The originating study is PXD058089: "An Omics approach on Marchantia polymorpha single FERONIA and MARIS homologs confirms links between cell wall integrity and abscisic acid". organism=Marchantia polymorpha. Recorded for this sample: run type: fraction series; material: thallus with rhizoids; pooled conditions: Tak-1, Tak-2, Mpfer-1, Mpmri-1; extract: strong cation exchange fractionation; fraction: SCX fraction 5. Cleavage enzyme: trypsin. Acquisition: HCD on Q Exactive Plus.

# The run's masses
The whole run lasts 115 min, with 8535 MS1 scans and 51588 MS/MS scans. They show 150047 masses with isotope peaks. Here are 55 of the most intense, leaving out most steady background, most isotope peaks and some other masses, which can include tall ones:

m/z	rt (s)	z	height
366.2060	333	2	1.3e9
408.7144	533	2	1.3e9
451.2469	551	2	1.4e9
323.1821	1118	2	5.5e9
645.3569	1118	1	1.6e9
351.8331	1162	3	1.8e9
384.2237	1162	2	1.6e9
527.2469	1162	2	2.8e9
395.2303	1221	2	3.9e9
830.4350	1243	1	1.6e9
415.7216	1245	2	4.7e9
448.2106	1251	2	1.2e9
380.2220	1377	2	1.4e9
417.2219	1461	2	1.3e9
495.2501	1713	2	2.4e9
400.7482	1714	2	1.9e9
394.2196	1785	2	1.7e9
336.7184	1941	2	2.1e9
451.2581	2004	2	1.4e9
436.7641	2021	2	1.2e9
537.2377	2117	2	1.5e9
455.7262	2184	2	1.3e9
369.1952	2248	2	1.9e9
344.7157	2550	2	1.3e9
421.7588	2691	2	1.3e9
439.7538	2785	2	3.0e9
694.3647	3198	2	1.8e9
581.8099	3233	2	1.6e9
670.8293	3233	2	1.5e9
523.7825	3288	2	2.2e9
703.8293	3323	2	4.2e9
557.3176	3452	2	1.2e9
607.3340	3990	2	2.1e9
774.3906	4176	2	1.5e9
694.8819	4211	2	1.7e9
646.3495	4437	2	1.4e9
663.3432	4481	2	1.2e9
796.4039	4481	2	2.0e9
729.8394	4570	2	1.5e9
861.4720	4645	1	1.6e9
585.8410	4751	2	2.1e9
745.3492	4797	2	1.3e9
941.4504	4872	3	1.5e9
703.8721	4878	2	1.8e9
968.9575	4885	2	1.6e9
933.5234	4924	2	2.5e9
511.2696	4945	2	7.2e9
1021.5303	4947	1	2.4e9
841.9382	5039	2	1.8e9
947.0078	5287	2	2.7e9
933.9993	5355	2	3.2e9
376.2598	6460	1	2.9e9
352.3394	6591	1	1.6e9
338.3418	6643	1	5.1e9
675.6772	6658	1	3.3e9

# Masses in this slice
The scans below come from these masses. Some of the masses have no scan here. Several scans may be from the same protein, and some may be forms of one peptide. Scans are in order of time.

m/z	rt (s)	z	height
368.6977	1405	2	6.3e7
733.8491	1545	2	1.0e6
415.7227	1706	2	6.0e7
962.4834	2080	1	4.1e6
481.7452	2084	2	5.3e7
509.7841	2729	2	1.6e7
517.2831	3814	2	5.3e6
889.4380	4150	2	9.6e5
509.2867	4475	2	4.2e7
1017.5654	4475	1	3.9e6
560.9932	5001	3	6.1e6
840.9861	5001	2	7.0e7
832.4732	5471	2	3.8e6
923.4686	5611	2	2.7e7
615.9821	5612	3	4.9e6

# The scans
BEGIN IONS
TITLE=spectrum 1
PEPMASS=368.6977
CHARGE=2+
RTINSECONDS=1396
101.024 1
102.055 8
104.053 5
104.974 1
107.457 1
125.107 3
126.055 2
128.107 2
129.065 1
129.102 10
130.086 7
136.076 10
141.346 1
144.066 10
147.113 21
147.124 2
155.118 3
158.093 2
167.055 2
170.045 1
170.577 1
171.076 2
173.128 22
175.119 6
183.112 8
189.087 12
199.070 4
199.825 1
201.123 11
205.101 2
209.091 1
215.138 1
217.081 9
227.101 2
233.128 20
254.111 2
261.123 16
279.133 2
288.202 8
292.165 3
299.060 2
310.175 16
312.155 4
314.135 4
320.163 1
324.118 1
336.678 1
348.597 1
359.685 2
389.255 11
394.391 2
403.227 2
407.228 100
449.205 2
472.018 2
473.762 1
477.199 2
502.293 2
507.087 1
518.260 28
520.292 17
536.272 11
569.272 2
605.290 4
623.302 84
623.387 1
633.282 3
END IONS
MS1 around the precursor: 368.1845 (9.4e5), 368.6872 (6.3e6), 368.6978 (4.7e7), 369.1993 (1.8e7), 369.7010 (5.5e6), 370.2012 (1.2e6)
Annotation: no ion series assigned
Call: no reliable match

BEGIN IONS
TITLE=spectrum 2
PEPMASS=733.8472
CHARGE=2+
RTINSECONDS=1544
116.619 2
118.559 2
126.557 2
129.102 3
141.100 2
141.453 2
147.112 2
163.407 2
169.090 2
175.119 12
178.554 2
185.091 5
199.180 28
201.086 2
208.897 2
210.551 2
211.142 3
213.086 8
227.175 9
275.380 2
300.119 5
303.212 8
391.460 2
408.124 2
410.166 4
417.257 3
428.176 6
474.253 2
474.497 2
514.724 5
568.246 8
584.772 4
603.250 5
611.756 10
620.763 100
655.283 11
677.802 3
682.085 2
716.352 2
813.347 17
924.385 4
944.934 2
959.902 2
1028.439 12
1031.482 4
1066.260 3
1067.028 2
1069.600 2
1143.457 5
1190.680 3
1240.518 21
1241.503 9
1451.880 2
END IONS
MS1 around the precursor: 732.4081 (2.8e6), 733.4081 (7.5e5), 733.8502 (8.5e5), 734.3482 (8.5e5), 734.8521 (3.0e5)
Annotation: 175.12 [y1]; 185.09 [PD-CO internal]; 199.18 [a2]; 211.14 [IP internal]; 213.09 [PD internal]; 227.18 [b2]; 300.12 [PDS internal]; 303.21 [y2]; 417.26 [y3]; 428.18 [PDSQ internal]; 514.72 [y9++]; 568.25 [y4]; 611.76 [y11-H2O++]; 620.76 [y11++]; 655.28 [y5]; 813.35 [y7]; 924.39 [y8-NH3]; 1028.44 [y9]; 1143.46 [y10]; 1240.52 [y11]
Call: LIPDSQGTSC(triox)NKR (90%)

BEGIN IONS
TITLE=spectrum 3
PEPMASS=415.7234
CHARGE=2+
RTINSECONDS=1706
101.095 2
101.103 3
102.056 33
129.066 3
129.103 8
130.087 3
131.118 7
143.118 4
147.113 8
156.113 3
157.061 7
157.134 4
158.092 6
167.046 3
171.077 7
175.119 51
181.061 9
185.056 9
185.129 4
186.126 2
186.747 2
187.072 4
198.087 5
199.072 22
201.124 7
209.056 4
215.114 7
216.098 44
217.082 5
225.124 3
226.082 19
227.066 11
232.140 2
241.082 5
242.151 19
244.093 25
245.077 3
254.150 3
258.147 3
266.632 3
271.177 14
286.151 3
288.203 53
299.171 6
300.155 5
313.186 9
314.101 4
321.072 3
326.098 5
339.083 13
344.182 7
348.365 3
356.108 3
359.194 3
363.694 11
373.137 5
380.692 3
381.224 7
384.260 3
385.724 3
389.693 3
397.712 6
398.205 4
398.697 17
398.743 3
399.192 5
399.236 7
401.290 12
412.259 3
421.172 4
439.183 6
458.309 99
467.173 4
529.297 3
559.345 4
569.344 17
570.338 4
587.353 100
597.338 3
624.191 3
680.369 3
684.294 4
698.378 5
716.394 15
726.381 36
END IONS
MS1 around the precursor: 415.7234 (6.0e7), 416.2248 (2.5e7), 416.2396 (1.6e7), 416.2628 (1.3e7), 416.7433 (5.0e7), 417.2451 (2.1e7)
Annotation: 102.06 [imm. E]; 158.09 [y1-NH3]; 175.12 [y1]; 187.07 [EG internal]; 216.10 [a2]; 226.08 [b2-H2O]; 227.07 [b2-NH3]; 244.09 [b2]; 271.18 [y2-NH3]; 288.20 [y2]; 300.16 [EGI internal]; 356.11 [b3-NH3]; 373.14 [b3]; 384.26 [y3-NH3]; 401.29 [y3]; 458.31 [y4]; 569.34 [y5-H2O]; 587.35 [y5]; 698.38 [y6-H2O]; 716.39 [y6]
Call: NEEGILR (99%)

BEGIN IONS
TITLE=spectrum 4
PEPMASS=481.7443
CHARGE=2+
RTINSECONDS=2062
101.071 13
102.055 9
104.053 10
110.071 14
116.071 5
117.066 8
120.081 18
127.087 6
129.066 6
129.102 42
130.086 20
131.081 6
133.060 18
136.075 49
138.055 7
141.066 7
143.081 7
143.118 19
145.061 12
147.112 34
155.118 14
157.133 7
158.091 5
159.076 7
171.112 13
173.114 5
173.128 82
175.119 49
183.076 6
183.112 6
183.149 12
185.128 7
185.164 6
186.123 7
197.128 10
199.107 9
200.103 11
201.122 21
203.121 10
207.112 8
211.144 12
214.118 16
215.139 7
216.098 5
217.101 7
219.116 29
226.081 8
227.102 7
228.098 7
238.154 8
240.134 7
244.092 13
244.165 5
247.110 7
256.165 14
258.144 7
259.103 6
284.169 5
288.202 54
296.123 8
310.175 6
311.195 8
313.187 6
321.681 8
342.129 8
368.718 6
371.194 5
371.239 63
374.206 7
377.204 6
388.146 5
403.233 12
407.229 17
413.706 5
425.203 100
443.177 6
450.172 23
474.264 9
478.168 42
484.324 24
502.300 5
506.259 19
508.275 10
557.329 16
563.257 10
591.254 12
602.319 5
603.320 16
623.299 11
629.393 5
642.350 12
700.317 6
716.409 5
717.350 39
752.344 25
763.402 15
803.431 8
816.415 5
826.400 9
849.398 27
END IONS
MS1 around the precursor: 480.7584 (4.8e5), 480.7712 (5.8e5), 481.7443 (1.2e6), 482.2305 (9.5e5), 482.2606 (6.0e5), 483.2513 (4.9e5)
Annotation: 102.06 [imm. E]; 129.10 [y1-H2O]; 130.09 [y1-NH3]; 136.08 [imm. Y]; 147.11 [y1]; 183.15 [a2]; 211.14 [b2]; 310.18 [y2]; 342.13 [PED internal]; 407.23 [y3]; 425.20 [y7++]; 443.18 [PEDT internal]; 508.28 [y4]; 623.30 [y5]; 752.34 [y6]; 849.40 [y7]
Call: LPEDTPYK (99%)

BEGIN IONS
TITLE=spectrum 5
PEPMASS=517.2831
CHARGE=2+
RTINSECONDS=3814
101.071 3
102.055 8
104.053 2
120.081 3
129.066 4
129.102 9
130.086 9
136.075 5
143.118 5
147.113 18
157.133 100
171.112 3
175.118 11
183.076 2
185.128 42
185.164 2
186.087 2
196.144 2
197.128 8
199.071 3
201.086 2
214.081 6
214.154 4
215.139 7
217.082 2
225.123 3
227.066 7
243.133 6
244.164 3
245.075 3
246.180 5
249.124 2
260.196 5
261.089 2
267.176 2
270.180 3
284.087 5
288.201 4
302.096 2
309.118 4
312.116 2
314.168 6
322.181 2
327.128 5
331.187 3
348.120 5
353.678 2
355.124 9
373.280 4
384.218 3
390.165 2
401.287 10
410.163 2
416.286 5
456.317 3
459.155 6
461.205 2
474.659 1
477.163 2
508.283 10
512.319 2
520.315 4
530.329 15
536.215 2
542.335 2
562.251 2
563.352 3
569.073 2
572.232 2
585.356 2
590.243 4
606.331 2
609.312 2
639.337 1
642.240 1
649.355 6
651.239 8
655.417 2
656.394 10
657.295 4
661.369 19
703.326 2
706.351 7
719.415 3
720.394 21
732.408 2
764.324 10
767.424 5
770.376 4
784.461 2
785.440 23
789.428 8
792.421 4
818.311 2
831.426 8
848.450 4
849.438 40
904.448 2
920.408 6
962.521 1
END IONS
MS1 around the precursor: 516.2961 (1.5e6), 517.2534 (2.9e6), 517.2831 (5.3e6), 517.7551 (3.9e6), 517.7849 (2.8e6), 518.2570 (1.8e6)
Annotation: 102.06 [imm. E]; 104.05 [imm. M]; 129.10 [y1-H2O]; 130.09 [y1-NH3]; 147.11 [y1]; 157.13 [a2]; 183.08 [EA-H2O internal]; 185.13 [b2]; 201.09 [EA internal]; 215.14 [LE-CO internal]; 225.12 [LE-H2O internal]; 243.13 [LE internal]; 260.20 [y2]; 314.17 [b3]; 348.12 [AEM(ox) internal]; 373.28 [y3]; 456.32 [y4-CH4SO]; 461.21 [AEM(ox)L internal]; 477.16 [EAEM(ox) internal]; 508.28 [parent-H2O++]; 520.32 [y4]; 585.36 [y5-CH4SO]; 649.36 [y5]; 656.39 [y6-CH4SO]; 720.39 [y6]; 785.44 [y7-CH4SO]; 831.43 [y7-H2O]; 849.44 [y7]; 962.52 [y8]
Call: ALEAEM(ox)LLK (99%)
Probable co-eluting peptide: EDGAMELLR, 2+, precursor 517.25. Ions: 175.12 [y1]; 245.08 [b2]; 288.20 [y2]; 302.10 [b3]; 401.29 [y3]; 530.33 [y4]; 661.37 [y5]; 732.41 [y6]; 789.43 [y7]; 904.45 [y8]

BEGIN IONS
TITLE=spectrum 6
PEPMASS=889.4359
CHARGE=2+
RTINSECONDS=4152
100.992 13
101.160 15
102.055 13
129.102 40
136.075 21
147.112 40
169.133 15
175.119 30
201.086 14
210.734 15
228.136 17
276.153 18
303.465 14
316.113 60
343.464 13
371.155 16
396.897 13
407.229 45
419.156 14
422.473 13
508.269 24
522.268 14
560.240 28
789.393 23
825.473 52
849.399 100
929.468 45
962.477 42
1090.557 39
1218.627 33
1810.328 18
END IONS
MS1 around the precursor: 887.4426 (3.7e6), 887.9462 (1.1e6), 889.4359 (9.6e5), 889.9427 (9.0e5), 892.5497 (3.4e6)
Compared with scan 4, this peptide measures about 815.38 Da heavier. The peaks in common include scan 4's y1, y3, y4 and y7.
Annotation: 102.06 [imm. E]; 129.10 [y1-H2O]; 136.08 [imm. Y]; 147.11 [y1]; 201.09 [b2]; 316.11 [b3]; 407.23 [y3]; 508.27 [y4]; 560.24 [b5]; 789.39 [y13++]; 849.40 [y7]; 929.47 [b8]; 962.48 [y8]; 1090.56 [y9]; 1218.63 [y10]
Call: AEDMLQKLPEDTPYK (99%)

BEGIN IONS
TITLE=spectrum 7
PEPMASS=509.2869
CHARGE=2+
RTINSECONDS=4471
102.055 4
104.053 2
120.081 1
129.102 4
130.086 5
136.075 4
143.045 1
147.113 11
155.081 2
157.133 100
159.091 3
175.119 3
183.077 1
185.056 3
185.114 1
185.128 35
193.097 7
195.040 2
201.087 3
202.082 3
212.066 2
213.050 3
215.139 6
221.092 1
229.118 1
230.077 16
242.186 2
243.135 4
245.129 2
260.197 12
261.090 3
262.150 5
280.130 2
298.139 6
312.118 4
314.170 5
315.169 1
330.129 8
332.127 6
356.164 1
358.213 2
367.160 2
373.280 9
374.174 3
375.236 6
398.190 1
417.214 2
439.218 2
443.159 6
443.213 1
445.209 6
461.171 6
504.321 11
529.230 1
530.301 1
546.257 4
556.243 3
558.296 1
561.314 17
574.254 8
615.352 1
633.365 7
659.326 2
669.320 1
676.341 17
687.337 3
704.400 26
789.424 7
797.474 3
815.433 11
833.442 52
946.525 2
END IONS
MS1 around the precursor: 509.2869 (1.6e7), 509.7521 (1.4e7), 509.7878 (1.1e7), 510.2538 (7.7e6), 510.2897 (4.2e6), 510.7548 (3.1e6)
Compared with scan 5, this peptide measures about 15.99 Da lighter. The peaks in common include that scan's b2, b3, y1, y2 and y3. Shifted by that mass: scan 5's y4 to 504.32, y5 to 633.37, y6 to 704.40, y7 to 833.44, y8 to 946.53.
Annotation: 102.06 [imm. E]; 104.05 [imm. M]; 129.10 [y1-H2O]; 130.09 [y1-NH3]; 147.11 [y1]; 157.13 [a2]; 183.08 [EA-H2O internal]; 185.13 [b2]; 201.09 [EA internal]; 215.14 [LE-CO internal]; 242.19 [y2-H2O]; 243.14 [LE internal]; 245.13 [ML internal]; 260.20 [y2]; 261.09 [EM internal]; 312.12 [EAE-H2O internal]; 314.17 [b3]; 330.13 [EAE internal]; 332.13 [AEM internal]; 356.16 [EML-H2O internal]; 358.21 [MLL internal]; 373.28 [y3]; 374.17 [EML internal]; 443.21 [LEAE internal]; 445.21 [AEML internal]; 461.17 [EAEM internal]; 504.32 [y4]; 615.35 [y5-H2O]; 633.37 [y5]; 704.40 [y6]; 815.43 [y7-H2O]; 833.44 [y7]; 946.53 [y8]
Call: ALEAEMLLK (99%)
Probable co-eluting peptide: DNLDWLSR, 2+, precursor 509.75. Ions: 175.12 [y1]; 230.08 [b2]; 262.15 [y2]; 375.24 [y3]; 561.31 [y4]; 676.34 [y5]; 789.42 [y6]

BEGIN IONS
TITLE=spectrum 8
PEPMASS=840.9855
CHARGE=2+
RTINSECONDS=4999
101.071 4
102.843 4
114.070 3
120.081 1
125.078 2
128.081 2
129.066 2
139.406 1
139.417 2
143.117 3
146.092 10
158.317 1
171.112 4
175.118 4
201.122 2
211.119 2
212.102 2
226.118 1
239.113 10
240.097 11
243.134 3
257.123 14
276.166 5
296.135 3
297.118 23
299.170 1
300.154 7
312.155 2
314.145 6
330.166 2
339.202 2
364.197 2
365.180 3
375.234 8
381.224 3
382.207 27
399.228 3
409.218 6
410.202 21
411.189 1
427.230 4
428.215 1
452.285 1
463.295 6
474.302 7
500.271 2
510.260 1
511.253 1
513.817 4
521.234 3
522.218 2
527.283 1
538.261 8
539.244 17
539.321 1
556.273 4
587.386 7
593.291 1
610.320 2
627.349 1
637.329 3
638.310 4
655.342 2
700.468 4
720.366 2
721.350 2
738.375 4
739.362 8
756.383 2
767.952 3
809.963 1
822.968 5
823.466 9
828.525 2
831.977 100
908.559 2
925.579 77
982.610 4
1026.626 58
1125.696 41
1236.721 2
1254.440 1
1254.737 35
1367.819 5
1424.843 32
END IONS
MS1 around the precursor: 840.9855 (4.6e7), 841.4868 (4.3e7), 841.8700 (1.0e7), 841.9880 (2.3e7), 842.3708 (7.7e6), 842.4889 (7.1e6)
Annotation: 101.07 [a1]; 143.12 [GL-CO internal]; 171.11 [GL internal]; 175.12 [y1]; 201.12 [VT internal]; 226.12 [PQ internal]; 239.11 [b2-H2O]; 240.10 [b2-NH3]; 243.13 [LE internal]; 257.12 [b2]; 276.17 [y2]; 296.14 [b3-H2O]; 297.12 [b3-NH3]; 299.17 [QGL internal]; 300.15 [GLE internal]; 312.16 [EVT-H2O internal]; 314.15 [b3]; 330.17 [EVT internal]; 339.20 [PQI internal]; 375.23 [y3]; 409.22 [b4-H2O]; 410.20 [b4-NH3]; 427.23 [b4]; 428.22 [QGLE internal]; 452.29 [PQIL internal]; 463.30 [y8++]; 474.30 [y4]; 513.82 [y9++]; 538.26 [b5-H2O]; 539.24 [b5-NH3]; 556.27 [b5]; 587.39 [y5]; 627.35 [a6]; 637.33 [b6-H2O]; 638.31 [b6-NH3]; 655.34 [b6]; 700.47 [y6]; 738.38 [b7-H2O]; 739.36 [b7-NH3]; 756.38 [b7]; 767.95 [y14-H2O++]; 828.53 [y7]; 831.98 [parent-H2O++]; 908.56 [y8-NH3]; 925.58 [y8]; 1026.63 [y9]; 1125.70 [y10]; 1236.72 [y11-H2O]; 1254.74 [y11]; 1367.82 [y12]; 1424.84 [y13]
Call: QQGLEVTPQILVVTR (99%)

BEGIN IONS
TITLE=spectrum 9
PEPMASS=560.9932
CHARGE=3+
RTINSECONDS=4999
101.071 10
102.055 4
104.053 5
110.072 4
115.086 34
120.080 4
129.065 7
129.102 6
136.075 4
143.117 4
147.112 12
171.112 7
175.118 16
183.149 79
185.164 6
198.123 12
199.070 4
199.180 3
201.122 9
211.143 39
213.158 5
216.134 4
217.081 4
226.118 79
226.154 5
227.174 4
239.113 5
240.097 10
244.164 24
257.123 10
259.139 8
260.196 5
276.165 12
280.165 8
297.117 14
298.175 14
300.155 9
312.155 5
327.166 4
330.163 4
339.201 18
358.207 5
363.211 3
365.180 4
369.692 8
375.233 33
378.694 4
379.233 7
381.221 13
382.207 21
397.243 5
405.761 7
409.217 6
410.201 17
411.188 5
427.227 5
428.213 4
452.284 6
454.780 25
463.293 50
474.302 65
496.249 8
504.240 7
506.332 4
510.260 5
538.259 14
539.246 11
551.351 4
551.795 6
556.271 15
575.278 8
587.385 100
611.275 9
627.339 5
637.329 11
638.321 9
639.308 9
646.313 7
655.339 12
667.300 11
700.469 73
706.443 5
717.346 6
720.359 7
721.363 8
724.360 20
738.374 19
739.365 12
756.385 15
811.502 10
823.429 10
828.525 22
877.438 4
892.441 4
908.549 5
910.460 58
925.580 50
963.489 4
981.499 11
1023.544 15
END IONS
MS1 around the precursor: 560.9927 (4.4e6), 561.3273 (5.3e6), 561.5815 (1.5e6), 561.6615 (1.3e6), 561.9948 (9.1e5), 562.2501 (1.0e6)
Same neutral mass as scan 8, at another charge and at about the same time. The peaks in common include scan 8's y2, y3, y4, y5, y6, y7, y8 and y8++.
Annotation: 101.07 [a1]; 102.06 [imm. E]; 143.12 [GL-CO internal]; 171.11 [GL internal]; 175.12 [y1]; 185.16 [LV-CO internal]; 198.12 [PQ-CO internal]; 199.18 [IL-CO internal]; 201.12 [VT internal]; 213.16 [LV internal]; 226.12 [PQ internal]; 227.17 [IL internal]; 239.11 [b2-H2O]; 240.10 [b2-NH3]; 257.12 [b2]; 259.14 [y2-NH3]; 276.17 [y2]; 280.17 [VTP-H2O internal]; 297.12 [b3-NH3]; 298.18 [VTP internal]; 300.16 [GLE internal]; 312.16 [EVT-H2O internal]; 327.17 [TPQ internal]; 330.16 [EVT internal]; 339.20 [PQI internal]; 358.21 [y3-NH3]; 375.23 [y3]; 405.76 [y7-H2O++]; 409.22 [b4-H2O]; 410.20 [b4-NH3]; 427.23 [b4]; 428.21 [QGLE internal]; 452.28 [PQIL internal]; 454.78 [y8-NH3++]; 463.29 [y8++]; 474.30 [y4]; 538.26 [b5-H2O]; 539.25 [b5-NH3]; 551.35 [PQILV internal]; 556.27 [b5]; 587.39 [y5]; 627.34 [a6]; 637.33 [b6-H2O]; 655.34 [b6]; 700.47 [y6]; 738.37 [b7-H2O]; 739.37 [b7-NH3]; 756.39 [b7]; 811.50 [y7-NH3]; 828.53 [y7]; 908.55 [y8-NH3]; 925.58 [y8]; 963.49 [b9-H2O]; 981.50 [b9]
Call: QQGLEVTPQILVVTR (99%)
Probable co-eluting peptide: SENFDELMAAAAEER, 3+, precursor 561.58. Ions: 217.08 [b2]; 504.24 [y4]; 575.28 [y5]; 646.31 [y6]; 717.35 [y7]

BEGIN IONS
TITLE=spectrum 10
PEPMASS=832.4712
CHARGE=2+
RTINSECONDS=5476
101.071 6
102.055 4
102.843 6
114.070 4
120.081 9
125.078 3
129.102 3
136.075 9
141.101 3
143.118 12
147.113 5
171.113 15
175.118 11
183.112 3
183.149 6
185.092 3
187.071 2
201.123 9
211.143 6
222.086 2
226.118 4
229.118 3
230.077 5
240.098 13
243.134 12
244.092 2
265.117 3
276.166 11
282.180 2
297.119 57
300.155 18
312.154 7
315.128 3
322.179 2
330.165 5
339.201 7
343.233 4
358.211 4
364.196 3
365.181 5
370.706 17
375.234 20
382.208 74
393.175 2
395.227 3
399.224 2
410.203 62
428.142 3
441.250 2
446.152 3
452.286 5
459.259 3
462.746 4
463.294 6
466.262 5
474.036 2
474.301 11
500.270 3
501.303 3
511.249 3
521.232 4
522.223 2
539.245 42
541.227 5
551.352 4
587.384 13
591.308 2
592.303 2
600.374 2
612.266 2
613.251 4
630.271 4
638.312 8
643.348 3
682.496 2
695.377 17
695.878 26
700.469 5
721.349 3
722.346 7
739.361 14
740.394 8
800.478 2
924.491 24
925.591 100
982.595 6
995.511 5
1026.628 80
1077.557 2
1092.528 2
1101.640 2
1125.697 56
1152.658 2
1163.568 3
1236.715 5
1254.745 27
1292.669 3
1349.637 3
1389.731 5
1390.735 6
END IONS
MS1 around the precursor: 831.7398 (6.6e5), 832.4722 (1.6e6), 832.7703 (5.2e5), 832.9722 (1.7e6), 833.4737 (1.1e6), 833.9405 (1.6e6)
Against scan 8, this peptide measures about 17.03 Da lighter. Recurring here: scan 8's y3, y4, y5, y6, y8++, y9, y10 and y11. Moved by the same mass: scan 8's b2 to 240.10, b3 to 297.12, b4 to 410.20, b5 to 539.25, b6 to 638.31.
Annotation: 101.07 [imm. Q]; 102.06 [imm. E]; 143.12 [GL-CO internal]; 171.11 [GL internal]; 175.12 [y1]; 183.11 [VT-H2O internal]; 201.12 [VT internal]; 222.09 [b2-H2O]; 226.12 [PQ internal]; 229.12 [EV internal]; 240.10 [b2]; 243.13 [LE internal]; 276.17 [y2]; 297.12 [b3]; 300.16 [GLE internal]; 312.15 [EVT-H2O internal]; 330.17 [EVT internal]; 339.20 [PQI internal]; 358.21 [y3-NH3]; 375.23 [y3]; 382.21 [a4]; 393.18 [b4-NH3]; 399.22 [GLEV internal]; 410.20 [b4]; 452.29 [PQIL internal]; 463.29 [y8++]; 474.30 [y4]; 511.25 [a5]; 521.23 [b5-H2O]; 522.22 [b5-NH3]; 539.25 [b5]; 551.35 [PQILV internal]; 587.38 [y5]; 638.31 [b6]; 700.47 [y6]; 721.35 [b7-H2O]; 739.36 [b7]; 1026.63 [y9]; 1077.56 [b10]; 1125.70 [y10]; 1254.75 [y11]
Call: (pyro)-QQGLEVTPQILVVTR (99%)

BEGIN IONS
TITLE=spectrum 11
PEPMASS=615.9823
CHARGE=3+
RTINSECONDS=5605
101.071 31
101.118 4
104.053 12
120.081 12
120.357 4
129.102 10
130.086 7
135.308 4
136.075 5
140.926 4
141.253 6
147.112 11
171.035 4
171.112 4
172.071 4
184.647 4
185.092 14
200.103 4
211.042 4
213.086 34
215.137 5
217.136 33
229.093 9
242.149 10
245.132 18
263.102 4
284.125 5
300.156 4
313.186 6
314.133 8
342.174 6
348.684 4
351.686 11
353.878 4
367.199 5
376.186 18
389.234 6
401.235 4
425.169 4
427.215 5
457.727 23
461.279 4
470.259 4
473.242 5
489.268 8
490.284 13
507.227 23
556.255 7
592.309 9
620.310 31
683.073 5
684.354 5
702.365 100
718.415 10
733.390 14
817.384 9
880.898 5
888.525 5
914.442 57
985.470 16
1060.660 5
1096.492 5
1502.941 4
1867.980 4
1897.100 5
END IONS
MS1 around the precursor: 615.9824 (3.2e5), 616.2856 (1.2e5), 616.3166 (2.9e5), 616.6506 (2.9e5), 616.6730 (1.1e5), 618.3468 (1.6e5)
Annotation: 101.07 [imm. Q]; 104.05 [imm. M]; 120.08 [imm. F]; 129.10 [y1-H2O]; 130.09 [y1-NH3]; 147.11 [y1]; 185.09 [PD-CO internal]; 200.10 [QA internal]; 213.09 [PD internal]; 215.14 [TL internal]; 217.14 [a2]; 242.15 [LQ internal]; 245.13 [b2]; 263.10 [FD internal]; 284.13 [APD internal]; 313.19 [LQA internal]; 314.13 [PDT internal]; 351.69 [y6++]; 376.19 [LFD internal]; 389.23 [y3]; 427.22 [PDTL internal]; 457.73 [y8++]; 470.26 [DILQ internal]; 489.27 [LFDI internal]; 490.28 [y4]; 507.23 [b4]; 556.26 [PDTLE internal]; 620.31 [b5]; 684.35 [y6-H2O]; 702.37 [y6]; 733.39 [b6]; 817.38 [y7]; 914.44 [y8]; 985.47 [y9]
Call: MLFDILQAPDPDTLEK (99%)

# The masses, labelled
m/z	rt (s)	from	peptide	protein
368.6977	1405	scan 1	unassigned	-
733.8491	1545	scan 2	LIPDSQGTSC(triox)NKR	Sucrose synthase (A0A2R6W9W3)
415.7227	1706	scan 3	NEEGILR	Sucrose synthase (A0A2R6W9W3)
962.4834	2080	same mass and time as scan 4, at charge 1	LPEDTPYK	Sucrose synthase (A0A2R6W9W3)
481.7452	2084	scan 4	LPEDTPYK	Sucrose synthase (A0A2R6W9W3)
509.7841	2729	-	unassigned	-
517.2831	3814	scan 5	ALEAEM(ox)LLK	Sucrose synthase (A0A2R6W9W3)
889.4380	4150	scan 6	AEDMLQKLPEDTPYK	Sucrose synthase (A0A2R6W9W3)
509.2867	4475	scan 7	ALEAEMLLK	Sucrose synthase (A0A2R6W9W3)
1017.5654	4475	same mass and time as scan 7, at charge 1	ALEAEMLLK	Sucrose synthase (A0A2R6W9W3)
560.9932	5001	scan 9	QQGLEVTPQILVVTR	Sucrose synthase (A0A2R6W9W3)
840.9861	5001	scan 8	QQGLEVTPQILVVTR	Sucrose synthase (A0A2R6W9W3)
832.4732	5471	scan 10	(pyro)-QQGLEVTPQILVVTR	Sucrose synthase (A0A2R6W9W3)
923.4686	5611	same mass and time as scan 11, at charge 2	MLFDILQAPDPDTLEK	Sucrose synthase (A0A2R6W9W3)
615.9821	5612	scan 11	MLFDILQAPDPDTLEK	Sucrose synthase (A0A2R6W9W3)

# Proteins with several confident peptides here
- Scans 2, 3, 4, 5, 6, 7, 8, 9, 10 and 11: 7 peptides of Sucrose synthase (MARPO_0122s0057, A0A2R6W9W3). These scans cover residues 208-222, 250-265, 309-317, 320-347 and 366-372 of its 832 residues.